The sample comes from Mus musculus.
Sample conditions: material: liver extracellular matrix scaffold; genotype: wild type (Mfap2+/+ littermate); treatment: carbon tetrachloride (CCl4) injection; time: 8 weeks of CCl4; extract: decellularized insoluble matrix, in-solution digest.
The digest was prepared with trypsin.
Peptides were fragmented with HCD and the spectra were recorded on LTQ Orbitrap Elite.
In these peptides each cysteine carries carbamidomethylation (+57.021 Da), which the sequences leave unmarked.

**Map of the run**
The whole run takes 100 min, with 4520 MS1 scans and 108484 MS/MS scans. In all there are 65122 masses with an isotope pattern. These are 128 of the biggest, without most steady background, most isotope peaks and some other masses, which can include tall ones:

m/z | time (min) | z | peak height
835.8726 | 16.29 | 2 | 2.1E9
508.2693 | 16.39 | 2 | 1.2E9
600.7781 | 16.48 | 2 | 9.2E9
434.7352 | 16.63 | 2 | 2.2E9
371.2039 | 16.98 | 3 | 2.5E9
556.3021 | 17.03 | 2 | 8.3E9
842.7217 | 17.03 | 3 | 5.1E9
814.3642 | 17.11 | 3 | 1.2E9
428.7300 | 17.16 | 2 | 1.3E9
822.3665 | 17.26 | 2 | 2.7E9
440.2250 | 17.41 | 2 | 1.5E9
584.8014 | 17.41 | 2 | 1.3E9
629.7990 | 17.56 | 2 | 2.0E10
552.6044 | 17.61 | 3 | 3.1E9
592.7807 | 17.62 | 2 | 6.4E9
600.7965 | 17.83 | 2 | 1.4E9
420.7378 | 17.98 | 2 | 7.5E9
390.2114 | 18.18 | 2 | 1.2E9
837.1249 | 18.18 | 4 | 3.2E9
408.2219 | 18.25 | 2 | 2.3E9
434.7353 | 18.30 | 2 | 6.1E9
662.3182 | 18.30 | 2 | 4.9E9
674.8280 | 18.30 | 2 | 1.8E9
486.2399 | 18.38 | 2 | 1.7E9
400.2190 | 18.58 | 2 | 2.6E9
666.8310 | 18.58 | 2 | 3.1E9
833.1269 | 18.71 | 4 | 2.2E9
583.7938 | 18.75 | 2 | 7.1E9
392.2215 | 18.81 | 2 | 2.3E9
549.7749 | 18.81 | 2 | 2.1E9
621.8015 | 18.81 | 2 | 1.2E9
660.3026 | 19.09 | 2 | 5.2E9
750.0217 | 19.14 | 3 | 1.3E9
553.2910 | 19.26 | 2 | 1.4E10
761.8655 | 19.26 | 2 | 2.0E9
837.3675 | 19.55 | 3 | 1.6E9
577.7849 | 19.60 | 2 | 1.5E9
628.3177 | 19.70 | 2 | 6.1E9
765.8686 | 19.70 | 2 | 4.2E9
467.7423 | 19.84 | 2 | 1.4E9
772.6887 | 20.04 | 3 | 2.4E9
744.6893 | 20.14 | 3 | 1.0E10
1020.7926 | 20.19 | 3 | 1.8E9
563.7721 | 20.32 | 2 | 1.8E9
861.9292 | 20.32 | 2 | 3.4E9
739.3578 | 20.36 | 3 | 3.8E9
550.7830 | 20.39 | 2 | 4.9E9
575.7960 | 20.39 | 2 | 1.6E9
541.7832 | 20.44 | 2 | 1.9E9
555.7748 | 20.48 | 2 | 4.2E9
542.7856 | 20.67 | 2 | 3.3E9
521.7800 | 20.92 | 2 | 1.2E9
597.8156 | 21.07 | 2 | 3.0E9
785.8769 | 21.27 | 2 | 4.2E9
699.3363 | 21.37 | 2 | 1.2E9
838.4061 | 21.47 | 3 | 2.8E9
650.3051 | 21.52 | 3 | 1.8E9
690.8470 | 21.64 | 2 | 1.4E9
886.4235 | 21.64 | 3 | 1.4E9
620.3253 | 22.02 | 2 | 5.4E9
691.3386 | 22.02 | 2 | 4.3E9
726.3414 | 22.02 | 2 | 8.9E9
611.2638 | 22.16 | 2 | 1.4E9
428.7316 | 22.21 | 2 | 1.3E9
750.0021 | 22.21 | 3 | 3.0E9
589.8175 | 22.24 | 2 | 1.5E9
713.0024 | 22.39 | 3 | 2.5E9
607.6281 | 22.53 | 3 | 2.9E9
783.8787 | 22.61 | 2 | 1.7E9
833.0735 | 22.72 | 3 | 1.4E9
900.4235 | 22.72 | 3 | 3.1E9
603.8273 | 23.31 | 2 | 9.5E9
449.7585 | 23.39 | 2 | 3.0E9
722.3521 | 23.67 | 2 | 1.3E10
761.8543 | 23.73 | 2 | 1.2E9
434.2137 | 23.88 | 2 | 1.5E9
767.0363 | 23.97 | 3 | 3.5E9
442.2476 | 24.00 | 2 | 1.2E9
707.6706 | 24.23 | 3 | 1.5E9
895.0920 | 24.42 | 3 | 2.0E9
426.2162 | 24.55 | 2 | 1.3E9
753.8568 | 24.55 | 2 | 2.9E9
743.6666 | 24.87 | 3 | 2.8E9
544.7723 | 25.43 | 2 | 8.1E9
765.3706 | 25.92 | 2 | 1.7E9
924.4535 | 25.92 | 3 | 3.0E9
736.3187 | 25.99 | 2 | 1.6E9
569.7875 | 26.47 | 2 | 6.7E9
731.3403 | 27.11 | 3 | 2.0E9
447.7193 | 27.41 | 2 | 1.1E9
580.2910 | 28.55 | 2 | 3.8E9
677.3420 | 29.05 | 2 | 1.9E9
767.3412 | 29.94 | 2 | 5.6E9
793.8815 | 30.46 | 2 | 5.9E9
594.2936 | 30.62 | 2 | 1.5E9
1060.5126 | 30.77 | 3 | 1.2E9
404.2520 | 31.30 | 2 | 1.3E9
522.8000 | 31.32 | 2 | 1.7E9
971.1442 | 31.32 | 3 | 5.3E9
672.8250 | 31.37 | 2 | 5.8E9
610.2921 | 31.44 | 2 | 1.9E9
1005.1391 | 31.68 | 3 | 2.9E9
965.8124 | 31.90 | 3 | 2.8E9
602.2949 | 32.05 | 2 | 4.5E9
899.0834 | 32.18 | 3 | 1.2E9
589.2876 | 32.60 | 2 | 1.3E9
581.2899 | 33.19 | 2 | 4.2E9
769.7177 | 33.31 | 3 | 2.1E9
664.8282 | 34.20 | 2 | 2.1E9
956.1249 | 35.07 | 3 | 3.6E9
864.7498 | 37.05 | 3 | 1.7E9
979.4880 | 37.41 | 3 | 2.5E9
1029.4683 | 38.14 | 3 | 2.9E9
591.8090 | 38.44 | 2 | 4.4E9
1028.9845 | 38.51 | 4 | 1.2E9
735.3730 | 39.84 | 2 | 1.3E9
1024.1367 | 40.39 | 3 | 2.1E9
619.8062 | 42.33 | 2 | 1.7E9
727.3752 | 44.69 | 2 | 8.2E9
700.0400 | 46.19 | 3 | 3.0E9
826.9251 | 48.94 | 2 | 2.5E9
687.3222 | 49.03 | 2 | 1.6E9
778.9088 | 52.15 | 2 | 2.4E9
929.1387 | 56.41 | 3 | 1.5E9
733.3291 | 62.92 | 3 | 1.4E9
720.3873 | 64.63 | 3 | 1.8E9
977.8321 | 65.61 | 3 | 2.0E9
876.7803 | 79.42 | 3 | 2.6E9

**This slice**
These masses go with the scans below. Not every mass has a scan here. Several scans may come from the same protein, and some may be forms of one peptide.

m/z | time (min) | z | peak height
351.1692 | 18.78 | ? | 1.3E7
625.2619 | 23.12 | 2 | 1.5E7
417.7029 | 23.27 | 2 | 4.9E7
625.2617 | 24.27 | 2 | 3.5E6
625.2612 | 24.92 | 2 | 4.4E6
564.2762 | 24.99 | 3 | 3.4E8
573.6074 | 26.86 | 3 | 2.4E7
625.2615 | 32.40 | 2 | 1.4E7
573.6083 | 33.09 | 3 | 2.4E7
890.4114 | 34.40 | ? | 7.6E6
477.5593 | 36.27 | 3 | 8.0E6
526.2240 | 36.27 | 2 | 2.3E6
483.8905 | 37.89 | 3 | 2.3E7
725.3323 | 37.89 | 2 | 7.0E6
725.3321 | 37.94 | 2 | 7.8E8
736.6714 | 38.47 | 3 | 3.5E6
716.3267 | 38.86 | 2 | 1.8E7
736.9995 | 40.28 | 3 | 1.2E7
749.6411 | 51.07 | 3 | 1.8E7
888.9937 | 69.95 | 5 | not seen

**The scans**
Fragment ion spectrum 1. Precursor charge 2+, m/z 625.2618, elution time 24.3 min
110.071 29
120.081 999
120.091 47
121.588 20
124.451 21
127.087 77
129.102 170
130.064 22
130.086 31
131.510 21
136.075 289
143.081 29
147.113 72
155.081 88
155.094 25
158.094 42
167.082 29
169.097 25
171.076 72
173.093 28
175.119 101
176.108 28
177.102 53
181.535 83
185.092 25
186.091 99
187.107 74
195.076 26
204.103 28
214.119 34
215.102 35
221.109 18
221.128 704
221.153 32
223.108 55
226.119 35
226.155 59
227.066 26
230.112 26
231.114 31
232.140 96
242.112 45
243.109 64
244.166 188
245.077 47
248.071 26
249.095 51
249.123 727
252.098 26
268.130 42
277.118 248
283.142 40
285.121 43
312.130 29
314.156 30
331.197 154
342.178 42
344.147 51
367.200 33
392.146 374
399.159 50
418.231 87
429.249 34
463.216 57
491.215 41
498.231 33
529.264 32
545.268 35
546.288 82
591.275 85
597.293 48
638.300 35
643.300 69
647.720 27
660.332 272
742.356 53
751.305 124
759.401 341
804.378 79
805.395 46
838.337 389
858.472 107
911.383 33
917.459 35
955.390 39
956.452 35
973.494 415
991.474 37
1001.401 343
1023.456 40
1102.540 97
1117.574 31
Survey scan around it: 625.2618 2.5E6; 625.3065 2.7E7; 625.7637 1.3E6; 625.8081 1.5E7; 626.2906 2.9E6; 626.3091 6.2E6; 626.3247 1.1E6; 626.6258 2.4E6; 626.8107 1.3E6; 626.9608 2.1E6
Assignments:
m/z 120.081: immonium F
m/z 136.075: immonium Y
m/z 158.094: y1-NH3
m/z 175.119: y1
m/z 221.128: a2
m/z 231.114: b2-H2O
m/z 232.140: y2
m/z 248.071: int SC
m/z 249.123: b2
m/z 591.275: y5
m/z 751.305: y6
m/z 838.337: y7
m/z 1001.401: y8
Suggested sequence: TFYSCT[Formyl]TEGR
Confidence: possible, 45%
Competing matches: TFYSCTT[Formyl]EGR (possible, 40%)

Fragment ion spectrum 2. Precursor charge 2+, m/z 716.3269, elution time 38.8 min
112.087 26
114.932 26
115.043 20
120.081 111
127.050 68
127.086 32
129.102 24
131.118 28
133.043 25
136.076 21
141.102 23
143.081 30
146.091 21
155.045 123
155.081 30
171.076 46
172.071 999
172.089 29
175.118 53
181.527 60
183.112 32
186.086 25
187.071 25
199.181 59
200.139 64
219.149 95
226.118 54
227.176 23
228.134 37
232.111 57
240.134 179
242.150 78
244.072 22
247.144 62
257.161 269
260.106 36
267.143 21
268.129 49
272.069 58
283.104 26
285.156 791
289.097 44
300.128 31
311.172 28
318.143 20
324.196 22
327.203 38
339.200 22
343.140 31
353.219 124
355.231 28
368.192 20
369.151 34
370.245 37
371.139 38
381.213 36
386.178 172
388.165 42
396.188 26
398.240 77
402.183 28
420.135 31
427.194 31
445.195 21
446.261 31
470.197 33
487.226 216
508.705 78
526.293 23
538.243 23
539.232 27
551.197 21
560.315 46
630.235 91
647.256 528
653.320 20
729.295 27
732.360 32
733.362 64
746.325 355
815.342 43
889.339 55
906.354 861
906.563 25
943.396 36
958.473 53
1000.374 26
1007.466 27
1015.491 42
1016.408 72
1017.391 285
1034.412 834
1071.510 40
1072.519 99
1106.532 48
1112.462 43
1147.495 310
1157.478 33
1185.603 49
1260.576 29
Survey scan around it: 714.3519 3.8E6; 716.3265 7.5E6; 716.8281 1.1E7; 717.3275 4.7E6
Assignments:
m/z 112.087: immonium R-NH3
m/z 133.043: immonium C(cam)
m/z 155.045: b2-NH3
m/z 172.071: b2
m/z 175.118: y1
m/z 199.181: int LL-CO
m/z 200.139: int NL-CO
m/z 227.176: int LL
m/z 228.134: int NL
m/z 232.111: int CV-CO
m/z 242.150: int LQ
m/z 257.161: a3
m/z 260.106: int CV
m/z 267.143: b3-H2O
m/z 268.129: b3-NH3
m/z 285.156: b3
m/z 289.097: int QC
m/z 355.231: int LLQ
m/z 369.151: y4-NH3
m/z 370.245: a4
m/z 381.213: b4-NH3
m/z 386.178: y4
m/z 388.165: int QCV
m/z 398.240: b4
m/z 402.183: int LQC
m/z 420.135: int CVC
m/z 470.197: y5-NH3
m/z 487.226: y5
m/z 508.705: y9-H2O++
m/z 526.293: b5
m/z 630.235: y6-NH3
m/z 647.256: y6
m/z 729.295: y7-NH3
m/z 746.325: y7
m/z 906.354: y8
m/z 1016.408: y9-H2O
m/z 1017.391: y9-NH3
m/z 1034.412: y9
m/z 1147.495: y10
m/z 1260.576: y11
Suggested sequence: GNLLQCVCTGN[Ammonia-loss]GR
Confidence: likely, 70%
Competing matches: none

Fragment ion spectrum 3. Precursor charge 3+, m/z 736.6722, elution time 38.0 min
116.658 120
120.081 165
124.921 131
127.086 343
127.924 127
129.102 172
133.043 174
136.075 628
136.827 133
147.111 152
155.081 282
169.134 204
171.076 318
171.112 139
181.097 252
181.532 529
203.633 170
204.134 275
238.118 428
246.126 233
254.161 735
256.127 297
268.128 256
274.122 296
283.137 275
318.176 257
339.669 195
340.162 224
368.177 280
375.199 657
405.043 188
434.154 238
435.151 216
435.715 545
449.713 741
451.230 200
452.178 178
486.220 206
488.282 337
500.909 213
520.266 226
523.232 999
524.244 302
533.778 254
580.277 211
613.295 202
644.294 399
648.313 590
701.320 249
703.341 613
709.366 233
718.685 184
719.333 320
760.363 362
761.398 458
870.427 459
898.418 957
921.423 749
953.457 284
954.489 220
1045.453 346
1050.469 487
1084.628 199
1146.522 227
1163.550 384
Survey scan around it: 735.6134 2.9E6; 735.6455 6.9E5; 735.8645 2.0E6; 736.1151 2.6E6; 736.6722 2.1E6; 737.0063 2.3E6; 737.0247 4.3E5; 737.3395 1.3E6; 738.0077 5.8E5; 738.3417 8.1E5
Assignments:
m/z 129.102: y1-H2O
m/z 133.043: immonium C(cam)
m/z 136.075: immonium Y
m/z 147.111: y1
m/z 171.112: int LG
m/z 204.134: y2
m/z 246.126: int CL-CO
m/z 254.161: b2
m/z 274.122: int CL
m/z 318.176: y3
m/z 339.669: b6++
m/z 368.177: b7++
m/z 375.199: y4
m/z 434.154: int CLC
m/z 449.713: b8++
m/z 488.282: y5
m/z 520.266: b4
m/z 523.232: b9++
m/z 644.294: b11++
m/z 648.313: y6
m/z 761.398: y7
m/z 898.418: b8
m/z 921.423: y8
m/z 1045.453: b9
m/z 1050.469: y9
m/z 1146.522: y10-NH3
m/z 1163.550: y10
Suggested sequence: RPHETGGYM[Oxidation]LECLCLGNGK
Confidence: confident, 99%
Competing matches: none

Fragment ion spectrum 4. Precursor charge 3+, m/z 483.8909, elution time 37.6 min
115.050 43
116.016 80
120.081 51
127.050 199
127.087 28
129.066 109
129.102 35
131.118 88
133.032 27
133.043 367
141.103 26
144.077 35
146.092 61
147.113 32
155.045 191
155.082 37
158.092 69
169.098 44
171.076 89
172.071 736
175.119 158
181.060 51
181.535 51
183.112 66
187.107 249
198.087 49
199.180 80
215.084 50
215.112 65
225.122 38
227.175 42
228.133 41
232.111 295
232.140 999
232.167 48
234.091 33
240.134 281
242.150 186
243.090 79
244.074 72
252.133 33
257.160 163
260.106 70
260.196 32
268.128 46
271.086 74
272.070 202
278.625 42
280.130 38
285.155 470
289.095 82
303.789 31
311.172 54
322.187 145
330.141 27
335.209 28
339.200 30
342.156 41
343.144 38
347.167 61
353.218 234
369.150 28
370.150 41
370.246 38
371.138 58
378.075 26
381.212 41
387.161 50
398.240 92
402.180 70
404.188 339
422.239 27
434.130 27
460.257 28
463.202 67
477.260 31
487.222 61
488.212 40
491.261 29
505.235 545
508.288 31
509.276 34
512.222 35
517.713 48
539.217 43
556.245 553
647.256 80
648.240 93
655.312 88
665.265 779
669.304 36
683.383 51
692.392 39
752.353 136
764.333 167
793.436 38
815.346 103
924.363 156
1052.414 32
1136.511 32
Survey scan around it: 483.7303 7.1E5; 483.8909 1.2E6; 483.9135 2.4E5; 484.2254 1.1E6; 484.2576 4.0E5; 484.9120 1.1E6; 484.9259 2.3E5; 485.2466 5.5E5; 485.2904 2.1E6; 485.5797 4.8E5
Assignments:
m/z 133.043: immonium C(cam)
m/z 144.077: a2
m/z 155.045: b2-NH3
m/z 158.092: y1-NH3
m/z 172.071: b2
m/z 175.119: y1
m/z 199.180: int LL-CO
m/z 215.112: y2-NH3
m/z 227.175: int LL
m/z 228.133: int NL
m/z 232.111: int CV-CO
m/z 232.140: y2
m/z 242.150: int LQ
m/z 257.160: a3
m/z 260.106: int CV
m/z 268.128: b3-NH3
m/z 285.155: b3
m/z 289.095: int QC
m/z 330.141: y3-NH3
m/z 347.167: y3
m/z 370.246: a4
m/z 381.212: b4-NH3
m/z 387.161: y4-NH3
m/z 398.240: b4
m/z 402.180: int LQC
m/z 404.188: y4
m/z 487.222: y5-H2O
m/z 488.212: y5-NH3
m/z 505.235: y5
m/z 508.288: b5-H2O
m/z 509.276: b5-NH3
m/z 517.713: y9-H2O++
m/z 647.256: y6-H2O
m/z 648.240: y6-NH3
m/z 665.265: y6
m/z 669.304: b6-NH3
m/z 764.333: y7
m/z 924.363: y8
m/z 1052.414: y9
Suggested sequence: GNLLQCVCTGN[Deamidated]GR
Confidence: confident, 99%
Competing matches: none

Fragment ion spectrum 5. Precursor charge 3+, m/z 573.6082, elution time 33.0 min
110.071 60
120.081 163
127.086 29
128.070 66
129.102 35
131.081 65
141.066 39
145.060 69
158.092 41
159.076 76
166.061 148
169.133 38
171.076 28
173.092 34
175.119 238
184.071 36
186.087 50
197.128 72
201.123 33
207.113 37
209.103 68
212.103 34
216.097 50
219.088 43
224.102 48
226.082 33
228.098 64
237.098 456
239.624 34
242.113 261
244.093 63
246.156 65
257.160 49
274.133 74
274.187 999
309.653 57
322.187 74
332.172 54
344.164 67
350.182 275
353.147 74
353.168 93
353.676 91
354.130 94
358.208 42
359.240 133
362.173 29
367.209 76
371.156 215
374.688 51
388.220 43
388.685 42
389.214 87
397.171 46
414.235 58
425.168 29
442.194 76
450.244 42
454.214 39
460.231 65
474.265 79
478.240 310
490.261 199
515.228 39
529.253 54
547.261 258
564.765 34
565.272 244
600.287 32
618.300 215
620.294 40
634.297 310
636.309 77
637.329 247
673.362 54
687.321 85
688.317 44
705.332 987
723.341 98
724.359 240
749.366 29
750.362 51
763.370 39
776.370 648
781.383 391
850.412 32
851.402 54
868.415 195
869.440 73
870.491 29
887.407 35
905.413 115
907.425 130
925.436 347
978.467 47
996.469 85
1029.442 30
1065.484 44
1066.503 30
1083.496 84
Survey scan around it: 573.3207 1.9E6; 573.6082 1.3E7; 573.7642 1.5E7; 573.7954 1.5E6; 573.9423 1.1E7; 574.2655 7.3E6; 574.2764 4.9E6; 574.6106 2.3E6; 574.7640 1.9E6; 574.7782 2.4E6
Assignments:
m/z 110.071: immonium H
m/z 120.081: immonium F
m/z 131.081: int SA-CO
m/z 141.066: int SA-H2O
m/z 145.060: int GS
m/z 158.092: y1-NH3
m/z 159.076: int SA
m/z 166.061: b1
m/z 175.119: y1
m/z 209.103: a2
m/z 216.097: int QS
m/z 219.088: b2-H2O
m/z 237.098: b2
m/z 239.624: b4++
m/z 257.160: y2-NH3
m/z 274.133: b5-H2O++
m/z 274.187: y2
m/z 309.653: b6-H2O++
m/z 322.187: a3
m/z 332.172: b3-H2O
m/z 350.182: b3
m/z 353.168: b7-H2O++
m/z 353.676: y6-H2O++
m/z 362.173: b7++
m/z 388.685: b8-H2O++
m/z 389.214: y3
m/z 450.244: a4
m/z 454.214: y9-H2O++
m/z 460.231: b4-H2O
m/z 478.240: b4
m/z 490.261: y4
m/z 547.261: b5-H2O
m/z 565.272: b5
m/z 618.300: b6-H2O
m/z 636.309: b6
m/z 637.329: y5
m/z 705.332: b7-H2O
m/z 723.341: b7
m/z 724.359: y6
m/z 763.370: y7-H2O
m/z 776.370: b8-H2O
m/z 781.383: y7
m/z 851.402: b9
m/z 868.415: y8
m/z 907.425: y9-H2O
m/z 925.436: y9
m/z 978.467: y10-H2O
m/z 996.469: y10
m/z 1083.496: y11
Suggested sequence: [Formyl]-HALQSASAGSGSFTDVR
Confidence: probable, 90%
Competing matches: none

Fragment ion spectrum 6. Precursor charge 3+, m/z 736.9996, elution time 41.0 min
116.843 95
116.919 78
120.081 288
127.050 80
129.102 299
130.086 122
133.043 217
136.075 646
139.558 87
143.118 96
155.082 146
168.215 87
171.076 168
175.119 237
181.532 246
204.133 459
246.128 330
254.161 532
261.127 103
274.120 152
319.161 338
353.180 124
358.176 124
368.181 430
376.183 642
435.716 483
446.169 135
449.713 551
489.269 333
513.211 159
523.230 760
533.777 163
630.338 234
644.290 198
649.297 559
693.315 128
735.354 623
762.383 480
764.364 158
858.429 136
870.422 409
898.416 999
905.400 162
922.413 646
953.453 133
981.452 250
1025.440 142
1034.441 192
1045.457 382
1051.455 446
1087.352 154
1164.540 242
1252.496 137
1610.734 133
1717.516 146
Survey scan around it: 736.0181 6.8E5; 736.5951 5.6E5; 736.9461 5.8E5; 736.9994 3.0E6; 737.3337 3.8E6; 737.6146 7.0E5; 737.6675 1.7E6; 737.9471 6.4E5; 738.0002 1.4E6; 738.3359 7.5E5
Against scan 3, the neutral mass is about 0.98 Da heavier. Recurring here: scan 3's b2, b7++, b8, b8++, b9, b9++, b11++ and y2. Moved by the same mass: that scan's y3 to 319.161, y4 to 376.183, y5 to 489.269, y6 to 649.297, y7 to 762.383.
Assignments:
m/z 129.102: y1-H2O
m/z 130.086: y1-NH3
m/z 133.043: immonium C(cam)
m/z 136.075: immonium Y
m/z 204.133: y2
m/z 246.128: int CL-CO
m/z 254.161: b2
m/z 261.127: int M[Oxidation]L
m/z 274.120: int CL
m/z 319.161: y3
m/z 368.181: b7++
m/z 376.183: y4
m/z 446.169: int CLGN[Deamidated]
m/z 449.713: b8++
m/z 489.269: y5
m/z 523.230: b9++
m/z 644.290: b11++
m/z 649.297: y6
m/z 735.354: b7
m/z 762.383: y7
m/z 870.422: a8
m/z 898.416: b8
m/z 922.413: y8
m/z 981.452: b9-CH4SO
m/z 1045.457: b9
m/z 1051.455: y9
m/z 1164.540: y10
Suggested sequence: RPHETGGYM[Oxidation]LECLCLGN[Deamidated]GK
Confidence: confident, 99%
Competing matches: none

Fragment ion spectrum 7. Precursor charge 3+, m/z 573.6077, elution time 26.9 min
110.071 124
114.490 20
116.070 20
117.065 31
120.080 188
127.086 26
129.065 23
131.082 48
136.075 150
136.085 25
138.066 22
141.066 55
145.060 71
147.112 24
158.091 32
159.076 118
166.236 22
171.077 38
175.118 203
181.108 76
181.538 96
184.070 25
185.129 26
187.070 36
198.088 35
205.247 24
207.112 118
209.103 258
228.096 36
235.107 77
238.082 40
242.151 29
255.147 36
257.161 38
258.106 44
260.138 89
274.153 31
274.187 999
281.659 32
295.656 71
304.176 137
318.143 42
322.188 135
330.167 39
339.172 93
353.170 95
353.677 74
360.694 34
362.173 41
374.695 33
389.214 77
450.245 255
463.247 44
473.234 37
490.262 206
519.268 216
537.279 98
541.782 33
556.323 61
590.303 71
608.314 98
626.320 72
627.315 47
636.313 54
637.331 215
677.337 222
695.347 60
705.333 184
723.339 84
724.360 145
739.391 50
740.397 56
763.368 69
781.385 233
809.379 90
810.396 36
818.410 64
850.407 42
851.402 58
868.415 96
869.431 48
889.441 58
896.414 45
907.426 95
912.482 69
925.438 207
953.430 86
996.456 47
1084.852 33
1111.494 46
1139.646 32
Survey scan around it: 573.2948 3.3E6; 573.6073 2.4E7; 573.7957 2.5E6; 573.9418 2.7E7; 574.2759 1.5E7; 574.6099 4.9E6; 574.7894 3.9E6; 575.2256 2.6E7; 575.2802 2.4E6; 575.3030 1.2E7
The same precursor as scan 5, but 6 min earlier. A modification may sit on another residue here, which would move the fragments between the two sites. The peaks in common include scan 5's y2, y3, y4, y5, y6, y7, y8 and y9.
Assignments:
m/z 110.071: immonium H
m/z 117.065: int GS-CO
m/z 120.080: immonium F
m/z 129.065: int AG
m/z 131.082: int SA-CO
m/z 141.066: int SA-H2O
m/z 145.060: int GS
m/z 158.091: y1-NH3
m/z 159.076: int SA
m/z 175.118: y1
m/z 181.108: a2
m/z 185.129: int AL
m/z 187.070: int AS[Formyl]
m/z 207.112: int SF-CO
m/z 209.103: b2
m/z 235.107: int SF
m/z 242.151: int LQ
m/z 257.161: y2-NH3
m/z 258.106: int AS[Formyl]A
m/z 260.138: b5-H2O++
m/z 274.187: y2
m/z 295.656: b6-H2O++
m/z 304.176: b3-H2O
m/z 322.188: b3
m/z 353.170: b7-H2O++
m/z 353.677: y6-H2O++
m/z 362.173: b7++
m/z 389.214: y3
m/z 450.245: b4
m/z 473.234: y4-NH3
m/z 490.262: y4
m/z 519.268: b5-H2O
m/z 537.279: b5
m/z 590.303: b6-H2O
m/z 608.314: b6
m/z 637.331: y5
m/z 695.347: a7
m/z 705.333: b7-H2O
m/z 723.339: b7
m/z 724.360: y6
m/z 763.368: y7-H2O
m/z 781.385: y7
m/z 850.407: y8-H2O
m/z 851.402: b9
m/z 868.415: y8
m/z 907.426: y9-H2O
m/z 925.438: y9
m/z 1111.494: y11
Suggested sequence: HALQSAS[Formyl]AGSGSFTDVR
Confidence: probable, 90%
Competing matches: none

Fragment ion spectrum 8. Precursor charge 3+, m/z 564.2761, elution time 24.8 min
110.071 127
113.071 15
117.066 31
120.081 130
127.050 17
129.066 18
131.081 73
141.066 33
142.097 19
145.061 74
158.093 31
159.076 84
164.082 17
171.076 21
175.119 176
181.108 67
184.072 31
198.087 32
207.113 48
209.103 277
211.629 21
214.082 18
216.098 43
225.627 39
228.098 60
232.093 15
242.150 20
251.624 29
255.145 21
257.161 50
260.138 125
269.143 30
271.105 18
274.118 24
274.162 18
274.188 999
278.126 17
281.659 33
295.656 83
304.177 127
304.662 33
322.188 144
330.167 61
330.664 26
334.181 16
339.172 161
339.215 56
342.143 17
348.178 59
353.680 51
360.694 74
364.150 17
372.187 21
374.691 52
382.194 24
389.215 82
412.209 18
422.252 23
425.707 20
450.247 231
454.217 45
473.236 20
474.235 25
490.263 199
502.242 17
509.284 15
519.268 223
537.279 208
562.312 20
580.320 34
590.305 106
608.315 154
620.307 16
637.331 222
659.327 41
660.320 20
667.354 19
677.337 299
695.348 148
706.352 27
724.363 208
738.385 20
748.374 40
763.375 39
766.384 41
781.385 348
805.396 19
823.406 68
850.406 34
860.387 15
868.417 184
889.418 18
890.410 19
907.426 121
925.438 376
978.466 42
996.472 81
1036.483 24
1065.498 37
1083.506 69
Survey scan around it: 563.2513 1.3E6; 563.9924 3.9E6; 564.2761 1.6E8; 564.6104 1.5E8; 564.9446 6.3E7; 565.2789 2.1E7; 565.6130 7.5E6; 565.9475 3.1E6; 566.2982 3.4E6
Against scan 7, this peptide measures about 27.99 Da lighter. The peaks in common include scan 7's y2, y3, y4, y5, y6, y7, y8 and y9. Moved by the same mass, divided by the ion's charge: scan 7's b7 to 695.348, b7++ to 348.178, b9 to 823.406, y11 to 1083.506.
Assignments:
m/z 110.071: immonium H
m/z 117.066: int GS-CO
m/z 120.081: immonium F
m/z 127.050: int GS-H2O
m/z 129.066: int AG
m/z 131.081: int SA-CO
m/z 141.066: int SA-H2O
m/z 145.061: int GS
m/z 158.093: y1-NH3
m/z 159.076: int SA
m/z 175.119: y1
m/z 181.108: a2
m/z 198.087: int QS-H2O
m/z 209.103: b2
m/z 214.082: int SGS-H2O
m/z 216.098: int QS
m/z 225.627: b4++
m/z 232.093: int SGS
m/z 242.150: int LQ
m/z 257.161: y2-NH3
m/z 260.138: b5-H2O++
m/z 269.143: b5++
m/z 274.188: y2
m/z 295.656: b6-H2O++
m/z 304.177: b3-H2O
m/z 304.662: b6++
m/z 322.188: b3
m/z 339.172: b7-H2O++
m/z 348.178: b7++
m/z 353.680: y6-H2O++
m/z 364.150: int FTD
m/z 372.187: y3-NH3
m/z 374.691: b8-H2O++
m/z 382.194: y7-H2O++
m/z 389.215: y3
m/z 412.209: b9++
m/z 422.252: a4
m/z 425.707: y8-H2O++
m/z 450.247: b4
m/z 454.217: y9-H2O++
m/z 473.236: y4-NH3
m/z 490.263: y4
m/z 509.284: a5
m/z 519.268: b5-H2O
m/z 537.279: b5
m/z 580.320: a6
m/z 590.305: b6-H2O
m/z 608.315: b6
m/z 620.307: y5-NH3
m/z 637.331: y5
m/z 667.354: a7
m/z 677.337: b7-H2O
m/z 695.348: b7
m/z 706.352: y6-H2O
m/z 724.363: y6
m/z 738.385: a8
m/z 748.374: b8-H2O
m/z 763.375: y7-H2O
m/z 766.384: b8
m/z 781.385: y7
m/z 805.396: b9-H2O
m/z 823.406: b9
m/z 850.406: y8-H2O
m/z 868.417: y8
m/z 907.426: y9-H2O
m/z 925.438: y9
m/z 978.466: y10-H2O
m/z 996.472: y10
m/z 1036.483: b12-H2O
m/z 1065.498: y11-H2O
m/z 1083.506: y11
Suggested sequence: HALQSASAGSGSFTDVR
Confidence: confident, 99%
Competing matches: none

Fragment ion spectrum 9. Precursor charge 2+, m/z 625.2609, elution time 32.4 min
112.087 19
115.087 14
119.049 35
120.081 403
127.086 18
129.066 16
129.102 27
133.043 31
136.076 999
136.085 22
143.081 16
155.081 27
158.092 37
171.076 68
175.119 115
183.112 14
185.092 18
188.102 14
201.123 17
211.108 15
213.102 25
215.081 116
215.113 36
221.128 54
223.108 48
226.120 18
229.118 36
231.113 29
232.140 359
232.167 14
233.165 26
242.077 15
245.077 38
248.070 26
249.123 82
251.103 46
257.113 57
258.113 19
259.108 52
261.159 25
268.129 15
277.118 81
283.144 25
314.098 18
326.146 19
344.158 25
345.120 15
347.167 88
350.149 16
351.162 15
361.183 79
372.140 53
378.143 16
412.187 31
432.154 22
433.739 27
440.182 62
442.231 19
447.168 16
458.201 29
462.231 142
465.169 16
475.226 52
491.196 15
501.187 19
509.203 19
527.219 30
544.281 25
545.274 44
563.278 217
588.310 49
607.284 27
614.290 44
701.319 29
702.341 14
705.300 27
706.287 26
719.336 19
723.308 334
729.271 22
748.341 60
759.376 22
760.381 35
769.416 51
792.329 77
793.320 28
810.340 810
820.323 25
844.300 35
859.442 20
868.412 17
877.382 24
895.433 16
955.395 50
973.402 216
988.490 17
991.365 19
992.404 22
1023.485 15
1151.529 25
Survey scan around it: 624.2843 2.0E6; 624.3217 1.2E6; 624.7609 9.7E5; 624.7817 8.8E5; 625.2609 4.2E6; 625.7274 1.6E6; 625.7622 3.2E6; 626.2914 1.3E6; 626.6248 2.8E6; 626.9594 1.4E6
Assignments:
m/z 112.087: immonium R-NH3
m/z 120.081: immonium F
m/z 133.043: immonium C(cam)
m/z 136.076: immonium Y
m/z 158.092: y1-NH3
m/z 175.119: y1
m/z 215.113: y2-NH3
m/z 223.108: int YS-CO
m/z 232.140: y2
m/z 248.070: int SC
m/z 249.123: a2
m/z 251.103: int YS
m/z 259.108: b2-H2O
m/z 277.118: b2
m/z 344.158: y3-NH3
m/z 361.183: y3
m/z 412.187: a3
m/z 440.182: b3
m/z 462.231: y4
m/z 509.203: b4-H2O
m/z 563.278: y5
m/z 705.300: y6-H2O
m/z 706.287: y6-NH3
m/z 723.308: y6
m/z 792.329: y7-H2O
m/z 793.320: y7-NH3
m/z 810.340: y7
m/z 955.395: y8-H2O
m/z 973.402: y8
Suggested sequence: [Formyl]-TFYSCTTEGR
Confidence: probable, 90%
Competing matches: none

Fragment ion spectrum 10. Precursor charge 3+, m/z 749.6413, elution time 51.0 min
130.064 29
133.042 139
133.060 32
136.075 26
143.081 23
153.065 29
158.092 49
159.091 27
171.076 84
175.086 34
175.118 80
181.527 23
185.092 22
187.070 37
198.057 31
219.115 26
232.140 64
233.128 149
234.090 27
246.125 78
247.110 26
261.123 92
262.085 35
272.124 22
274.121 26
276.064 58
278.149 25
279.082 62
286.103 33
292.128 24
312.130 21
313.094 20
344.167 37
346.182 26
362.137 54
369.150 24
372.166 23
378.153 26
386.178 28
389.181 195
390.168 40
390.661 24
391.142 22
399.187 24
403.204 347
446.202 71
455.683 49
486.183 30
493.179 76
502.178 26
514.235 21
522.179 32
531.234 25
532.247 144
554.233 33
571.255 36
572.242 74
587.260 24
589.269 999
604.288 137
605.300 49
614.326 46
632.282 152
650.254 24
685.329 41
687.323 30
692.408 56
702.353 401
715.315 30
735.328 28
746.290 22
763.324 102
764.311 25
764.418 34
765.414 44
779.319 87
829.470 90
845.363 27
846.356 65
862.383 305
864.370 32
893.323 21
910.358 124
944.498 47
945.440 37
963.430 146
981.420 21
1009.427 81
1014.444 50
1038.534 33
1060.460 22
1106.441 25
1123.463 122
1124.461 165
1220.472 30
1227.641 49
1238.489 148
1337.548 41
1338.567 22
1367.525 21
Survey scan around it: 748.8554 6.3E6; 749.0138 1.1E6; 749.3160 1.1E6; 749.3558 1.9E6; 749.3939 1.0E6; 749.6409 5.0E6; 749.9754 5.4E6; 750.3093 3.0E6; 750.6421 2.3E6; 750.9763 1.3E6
Assignments:
m/z 133.042: immonium C(cam)
m/z 136.075: immonium Y
m/z 158.092: y1-NH3
m/z 159.091: immonium W
m/z 175.118: y1
m/z 187.070: int GE
m/z 219.115: int M[Oxidation]V-CO
m/z 232.140: y2
m/z 233.128: a2
m/z 234.090: int CT-CO
m/z 246.125: int CL-CO
m/z 247.110: int M[Oxidation]V
m/z 261.123: b2
m/z 262.085: int CT
m/z 274.121: int CL
m/z 276.064: int DC
m/z 279.082: int MM[Oxidation]
m/z 292.128: int YQ
m/z 346.182: y3
m/z 362.137: int M[Oxidation]VD
m/z 372.166: int QGW
m/z 378.153: int MM[Oxidation]V
m/z 386.178: y4-NH3
m/z 389.181: b3
m/z 403.204: y4
m/z 446.202: b4
m/z 493.179: int MM[Oxidation]VD
m/z 514.235: y5-H2O
m/z 532.247: y5
m/z 571.255: y6-H2O
m/z 572.242: y6-NH3
m/z 589.269: y6
m/z 604.288: a5
m/z 632.282: b5
m/z 685.329: y7-NH3
m/z 702.353: y7
m/z 735.328: a6
m/z 746.290: b6-NH3
m/z 763.324: b6
m/z 845.363: y8-NH3
m/z 846.356: b7-CH4SO
m/z 862.383: y8
m/z 893.323: b7-NH3
m/z 910.358: b7
m/z 963.430: y9
m/z 1009.427: b8
m/z 1060.460: b9-CH4SO
m/z 1106.441: b9-H2O
m/z 1123.463: y10
m/z 1124.461: b9
m/z 1220.472: y11-H2O
m/z 1238.489: y11
m/z 1337.548: y12
m/z 1367.525: b11-H2O
Suggested sequence: PYQGWMM[Oxidation]VDCTCLGEGNGR
Confidence: possible, 50%
Competing matches: PYQGWM[Oxidation]MVDCTCLGEGNGR (possible, 50%)

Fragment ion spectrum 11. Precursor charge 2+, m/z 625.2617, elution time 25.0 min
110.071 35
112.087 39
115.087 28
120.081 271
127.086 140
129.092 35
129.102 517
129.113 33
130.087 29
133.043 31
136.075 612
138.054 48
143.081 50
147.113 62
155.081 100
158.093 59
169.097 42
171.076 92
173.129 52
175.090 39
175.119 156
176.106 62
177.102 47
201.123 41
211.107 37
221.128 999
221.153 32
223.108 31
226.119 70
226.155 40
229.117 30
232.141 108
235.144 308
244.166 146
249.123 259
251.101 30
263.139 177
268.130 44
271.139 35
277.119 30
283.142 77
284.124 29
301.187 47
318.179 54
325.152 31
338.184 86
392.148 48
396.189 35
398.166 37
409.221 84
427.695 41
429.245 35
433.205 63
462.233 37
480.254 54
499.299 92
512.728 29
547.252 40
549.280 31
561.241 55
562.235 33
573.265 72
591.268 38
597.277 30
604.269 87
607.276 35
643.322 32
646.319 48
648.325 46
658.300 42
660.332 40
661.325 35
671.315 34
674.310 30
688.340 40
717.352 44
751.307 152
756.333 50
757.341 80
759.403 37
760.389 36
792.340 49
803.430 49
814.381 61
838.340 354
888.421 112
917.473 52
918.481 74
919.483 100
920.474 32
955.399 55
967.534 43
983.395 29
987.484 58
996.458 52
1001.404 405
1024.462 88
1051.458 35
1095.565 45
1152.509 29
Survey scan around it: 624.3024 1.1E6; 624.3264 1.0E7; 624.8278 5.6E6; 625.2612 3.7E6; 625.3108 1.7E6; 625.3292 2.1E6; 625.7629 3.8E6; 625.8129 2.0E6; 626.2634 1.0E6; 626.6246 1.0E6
Same precursor as scan 9, but 7 min earlier. A modification may sit on another residue here, which would move the fragments between the two sites. Shared peaks include that scan's y1, y2 and y4.
Assignments:
m/z 112.087: immonium R-NH3
m/z 120.081: immonium F
m/z 129.113: immonium R
m/z 133.043: immonium C(cam)
m/z 136.075: immonium Y
m/z 158.093: y1-NH3
m/z 175.119: y1
m/z 221.128: a2
m/z 223.108: int YS-CO
m/z 232.141: y2
m/z 249.123: b2
m/z 251.101: int YS
m/z 462.233: y4
m/z 573.265: y5-H2O
m/z 591.268: y5
m/z 751.307: y6
m/z 838.340: y7
m/z 983.395: y8-H2O
m/z 1001.404: y8
Suggested sequence: TFYSCT[Formyl]TEGR
Confidence: probable, 85%
Competing matches: TFYSCTT[Formyl]EGR (unlikely, 5%)

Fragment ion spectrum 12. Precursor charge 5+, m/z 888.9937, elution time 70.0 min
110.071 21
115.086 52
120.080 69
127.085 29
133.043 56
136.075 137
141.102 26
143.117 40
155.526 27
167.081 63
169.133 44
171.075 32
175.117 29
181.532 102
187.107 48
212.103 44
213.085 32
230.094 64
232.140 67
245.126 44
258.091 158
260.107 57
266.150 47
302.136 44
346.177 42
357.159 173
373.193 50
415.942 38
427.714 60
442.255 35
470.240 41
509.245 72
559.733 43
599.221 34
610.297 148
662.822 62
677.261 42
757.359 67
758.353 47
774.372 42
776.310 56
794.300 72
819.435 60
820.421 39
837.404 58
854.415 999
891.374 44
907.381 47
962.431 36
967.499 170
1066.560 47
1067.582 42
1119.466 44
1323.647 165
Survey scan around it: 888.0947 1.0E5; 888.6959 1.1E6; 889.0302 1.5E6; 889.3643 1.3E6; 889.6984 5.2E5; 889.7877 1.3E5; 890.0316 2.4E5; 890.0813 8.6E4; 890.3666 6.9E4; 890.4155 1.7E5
Assignments:
m/z 120.080: immonium F
m/z 133.043: immonium C(cam)
m/z 136.075: immonium Y
m/z 175.117: y1
m/z 187.107: int VS
m/z 230.094: int PC-CO
m/z 232.140: y2
m/z 245.126: int PF
m/z 258.091: int PC
m/z 260.107: b2
m/z 302.136: int ETA
m/z 346.177: y3
m/z 357.159: int PCV
m/z 373.193: b3
m/z 427.714: y7++
m/z 470.240: int PCVL
m/z 509.245: y4
m/z 610.297: y5
m/z 757.359: y6
m/z 794.300: b6
m/z 837.404: y7-NH3
m/z 854.415: y7
m/z 907.381: b7
m/z 967.499: y8
m/z 1066.560: y9
m/z 1323.647: y11
Suggested sequence: QMLCTCLGNGVSCQETAVTQTYGGNSNGEPCVLPFTYNGR
Confidence: probable, 90%
Competing matches: none

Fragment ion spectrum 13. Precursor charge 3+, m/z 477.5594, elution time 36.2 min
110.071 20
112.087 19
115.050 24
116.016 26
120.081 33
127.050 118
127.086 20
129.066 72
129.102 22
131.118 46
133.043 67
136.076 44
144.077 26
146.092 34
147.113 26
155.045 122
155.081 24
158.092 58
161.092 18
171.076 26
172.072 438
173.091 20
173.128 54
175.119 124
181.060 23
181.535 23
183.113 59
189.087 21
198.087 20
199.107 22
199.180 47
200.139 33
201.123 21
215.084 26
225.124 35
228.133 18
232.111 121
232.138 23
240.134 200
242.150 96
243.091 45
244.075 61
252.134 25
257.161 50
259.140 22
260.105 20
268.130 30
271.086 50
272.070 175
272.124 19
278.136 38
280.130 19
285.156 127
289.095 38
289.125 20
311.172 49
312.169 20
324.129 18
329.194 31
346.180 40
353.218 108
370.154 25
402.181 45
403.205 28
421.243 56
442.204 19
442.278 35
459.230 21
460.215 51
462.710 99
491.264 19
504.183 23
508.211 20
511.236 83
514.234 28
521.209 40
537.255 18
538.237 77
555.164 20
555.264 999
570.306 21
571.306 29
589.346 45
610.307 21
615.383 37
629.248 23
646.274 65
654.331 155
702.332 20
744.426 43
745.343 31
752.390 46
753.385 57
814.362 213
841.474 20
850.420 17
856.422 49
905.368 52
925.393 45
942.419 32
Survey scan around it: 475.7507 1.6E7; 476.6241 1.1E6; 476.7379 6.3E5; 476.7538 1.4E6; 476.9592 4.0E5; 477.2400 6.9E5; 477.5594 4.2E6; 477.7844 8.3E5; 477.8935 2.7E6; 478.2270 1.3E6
Against scan 4, the neutral mass is about 18.99 Da lighter. Shared peaks include scan 4's b2, b3, y1 and y2. Shifted by that mass: scan 4's y6 to 646.274, y7 to 745.343, y8 to 905.368.
Assignments:
m/z 112.087: immonium R-NH3
m/z 133.043: immonium C(cam)
m/z 144.077: a2
m/z 155.045: b2-NH3
m/z 158.092: y1-NH3
m/z 172.072: b2
m/z 175.119: y1
m/z 232.138: y2
m/z 257.161: a3
m/z 268.130: b3-NH3
m/z 285.156: b3
m/z 346.180: y3
m/z 402.181: int LQC
m/z 403.205: y4
m/z 508.211: y9-H2O++
m/z 629.248: y6-NH3
m/z 646.274: y6
m/z 745.343: y7
m/z 905.368: y8
Suggested sequence: GNLLQCVCT[Dehydrated]GNGR
Confidence: probable, 90%
Competing matches: none

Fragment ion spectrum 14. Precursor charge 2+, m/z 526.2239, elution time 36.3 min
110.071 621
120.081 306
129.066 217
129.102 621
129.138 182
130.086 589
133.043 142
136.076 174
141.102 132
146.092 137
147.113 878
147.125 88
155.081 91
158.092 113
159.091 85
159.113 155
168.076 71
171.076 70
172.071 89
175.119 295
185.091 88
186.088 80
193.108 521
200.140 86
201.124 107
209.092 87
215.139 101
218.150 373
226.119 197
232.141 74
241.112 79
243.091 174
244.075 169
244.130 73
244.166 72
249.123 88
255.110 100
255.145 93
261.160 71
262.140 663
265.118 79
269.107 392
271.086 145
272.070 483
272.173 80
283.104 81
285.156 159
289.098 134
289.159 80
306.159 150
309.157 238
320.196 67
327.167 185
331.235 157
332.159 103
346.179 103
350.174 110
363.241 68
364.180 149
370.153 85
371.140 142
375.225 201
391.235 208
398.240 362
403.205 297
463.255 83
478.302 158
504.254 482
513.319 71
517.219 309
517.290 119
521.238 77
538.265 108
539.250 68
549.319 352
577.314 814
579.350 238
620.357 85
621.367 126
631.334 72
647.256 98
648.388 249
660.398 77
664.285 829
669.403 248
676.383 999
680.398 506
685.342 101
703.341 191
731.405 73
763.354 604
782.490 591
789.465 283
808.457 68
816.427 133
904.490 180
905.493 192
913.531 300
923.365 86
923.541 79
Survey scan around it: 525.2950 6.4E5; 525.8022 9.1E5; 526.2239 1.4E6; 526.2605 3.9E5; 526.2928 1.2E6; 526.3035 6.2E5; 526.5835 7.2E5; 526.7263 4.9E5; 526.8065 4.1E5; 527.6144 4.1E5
Relative to scan 13, the neutral mass is about 379.22 Da lighter. The two peak together, so the shorter may have broken off the longer in the ion source. Shared peaks include scan 13's y1, y2, y3 and y4.
Assignments:
m/z 133.043: immonium C(cam)
m/z 158.092: y1-NH3
m/z 175.119: y1
m/z 232.141: y2
m/z 271.086: b2-H2O
m/z 272.070: b2-NH3
m/z 289.098: b2
m/z 346.179: y3
m/z 370.153: b3-H2O
m/z 371.140: b3-NH3
m/z 403.205: y4
m/z 504.254: y5
m/z 517.219: precursor-H2O++
m/z 647.256: y6-NH3
m/z 664.285: y6
m/z 763.354: y7
Suggested sequence: QCVCTGNGR
Confidence: confident, 99%
Competing matches: none

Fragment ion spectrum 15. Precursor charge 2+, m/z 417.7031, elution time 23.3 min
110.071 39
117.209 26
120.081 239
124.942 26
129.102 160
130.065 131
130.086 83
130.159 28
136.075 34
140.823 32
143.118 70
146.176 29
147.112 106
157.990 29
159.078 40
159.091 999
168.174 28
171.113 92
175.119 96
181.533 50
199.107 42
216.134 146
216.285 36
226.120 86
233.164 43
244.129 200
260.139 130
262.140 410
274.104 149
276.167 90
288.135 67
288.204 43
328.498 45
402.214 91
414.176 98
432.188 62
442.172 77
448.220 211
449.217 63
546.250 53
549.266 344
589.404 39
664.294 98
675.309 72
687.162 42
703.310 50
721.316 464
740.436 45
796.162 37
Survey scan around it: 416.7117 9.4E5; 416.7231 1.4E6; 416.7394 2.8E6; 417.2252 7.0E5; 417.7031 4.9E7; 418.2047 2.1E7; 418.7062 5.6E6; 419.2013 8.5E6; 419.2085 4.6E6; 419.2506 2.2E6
Assignments:
m/z 129.102: y1-H2O
m/z 130.086: y1-NH3
m/z 143.118: a2
m/z 147.112: y1
m/z 159.091: immonium W
m/z 171.113: b2
m/z 244.129: y2-H2O
m/z 260.139: int TW-CO
m/z 262.140: y2
m/z 274.104: int GDT
m/z 288.135: int TW
m/z 448.220: y3
m/z 549.266: y4
m/z 664.294: y5
m/z 703.310: y6-H2O
m/z 721.316: y6
Suggested sequence: IGDTWS[Formyl]K
Confidence: probable, 90%
Competing matches: none

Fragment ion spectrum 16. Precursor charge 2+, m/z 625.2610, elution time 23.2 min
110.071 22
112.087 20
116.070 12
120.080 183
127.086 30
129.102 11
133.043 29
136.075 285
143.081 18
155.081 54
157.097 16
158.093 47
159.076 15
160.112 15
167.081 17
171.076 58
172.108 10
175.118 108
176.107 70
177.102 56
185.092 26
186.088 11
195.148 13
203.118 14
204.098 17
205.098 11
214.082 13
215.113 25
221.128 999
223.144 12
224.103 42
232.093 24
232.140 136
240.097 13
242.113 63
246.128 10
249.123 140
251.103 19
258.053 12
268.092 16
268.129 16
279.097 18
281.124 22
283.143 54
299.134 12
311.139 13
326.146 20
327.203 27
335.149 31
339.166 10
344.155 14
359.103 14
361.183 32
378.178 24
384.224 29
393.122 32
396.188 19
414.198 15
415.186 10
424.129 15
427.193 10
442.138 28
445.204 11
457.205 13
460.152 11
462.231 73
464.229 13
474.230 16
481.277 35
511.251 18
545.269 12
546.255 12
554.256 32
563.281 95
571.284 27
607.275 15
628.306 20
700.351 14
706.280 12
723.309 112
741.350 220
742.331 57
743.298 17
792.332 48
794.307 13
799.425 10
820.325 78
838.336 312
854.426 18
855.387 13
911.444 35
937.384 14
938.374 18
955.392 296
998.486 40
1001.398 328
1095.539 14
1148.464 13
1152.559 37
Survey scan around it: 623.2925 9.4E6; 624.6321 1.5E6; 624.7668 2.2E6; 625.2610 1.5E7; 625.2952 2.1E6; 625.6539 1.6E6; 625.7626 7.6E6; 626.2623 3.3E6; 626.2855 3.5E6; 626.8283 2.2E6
The same precursor as scan 9, but 9 min earlier. A modification may sit on another residue here, which would move the fragments between the two sites. The peaks in common include that scan's y1, y2, y3, y4, y5 and y6.
Assignments:
m/z 112.087: immonium R-NH3
m/z 120.080: immonium F
m/z 133.043: immonium C(cam)
m/z 136.075: immonium Y
m/z 158.093: y1-NH3
m/z 175.118: y1
m/z 215.113: y2-NH3
m/z 221.128: a2
m/z 232.140: y2
m/z 249.123: b2
m/z 251.103: int YS[Formyl]-CO
m/z 279.097: int YS[Formyl]
m/z 283.143: int FY-CO
m/z 311.139: int FY
m/z 344.155: y3-NH3
m/z 361.183: y3
m/z 445.204: y4-NH3
m/z 462.231: y4
m/z 545.269: y5-H2O
m/z 546.255: y5-NH3
m/z 563.281: y5
m/z 706.280: y6-NH3
m/z 723.309: y6
m/z 820.325: y7-H2O
m/z 838.336: y7
m/z 1001.398: y8
m/z 1148.464: y9
Suggested sequence: TFYS[Formyl]CTTEGR
Confidence: probable, 90%
Competing matches: none

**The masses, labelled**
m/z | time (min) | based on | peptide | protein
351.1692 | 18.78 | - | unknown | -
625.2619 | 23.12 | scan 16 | TFYS[Formyl]CTTEGR | Fn1
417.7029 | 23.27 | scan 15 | IGDTWS[Formyl]K | Fn1
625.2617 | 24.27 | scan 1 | TFYSCT[Formyl]TEGR (site uncertain) | Fn1
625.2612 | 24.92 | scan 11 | TFYSCT[Formyl]TEGR (site uncertain) | Fn1
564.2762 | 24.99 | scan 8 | HALQSASAGSGSFTDVR | Fn1
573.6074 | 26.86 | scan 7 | HALQSAS[Formyl]AGSGSFTDVR | Fn1
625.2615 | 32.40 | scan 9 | [Formyl]-TFYSCTTEGR | Fn1
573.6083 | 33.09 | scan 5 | [Formyl]-HALQSASAGSGSFTDVR | Fn1
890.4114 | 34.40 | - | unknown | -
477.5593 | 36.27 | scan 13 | GNLLQCVCT[Dehydrated]GNGR | Fn1
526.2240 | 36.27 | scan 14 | QCVCTGNGR | Fn1
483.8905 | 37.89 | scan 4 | GNLLQCVCTGN[Deamidated]GR | Fn1
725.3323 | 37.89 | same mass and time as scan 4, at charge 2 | GNLLQCVCTGN[Deamidated]GR | Fn1
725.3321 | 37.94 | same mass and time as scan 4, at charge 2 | GNLLQCVCTGN[Deamidated]GR | Fn1
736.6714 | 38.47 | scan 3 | RPHETGGYM[Oxidation]LECLCLGNGK | Fn1
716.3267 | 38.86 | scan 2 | GNLLQCVCTGN[Ammonia-loss]GR (uncertain) | Fn1, if the peptide is right
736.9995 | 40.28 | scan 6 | RPHETGGYM[Oxidation]LECLCLGN[Deamidated]GK | Fn1
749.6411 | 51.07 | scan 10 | PYQGWMM[Oxidation]VDCTCLGEGNGR (site uncertain) | Fn1
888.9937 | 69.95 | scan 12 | QMLCTCLGNGVSCQETAVTQTYGGNSNGEPCVLPFTYNGR | Fn1

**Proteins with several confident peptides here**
- Scans 1, 3, 4, 5, 6, 7, 8, 9, 10, 11, 12, 13, 14, 15 and 16: 8 peptides of Fibronectin (Fn1, P11276). These scans cover residues 157-175, 205-223, 243-249, 254-266, 274-290 and 330-379 of its 2477 residues. Scan 2 may belong here too.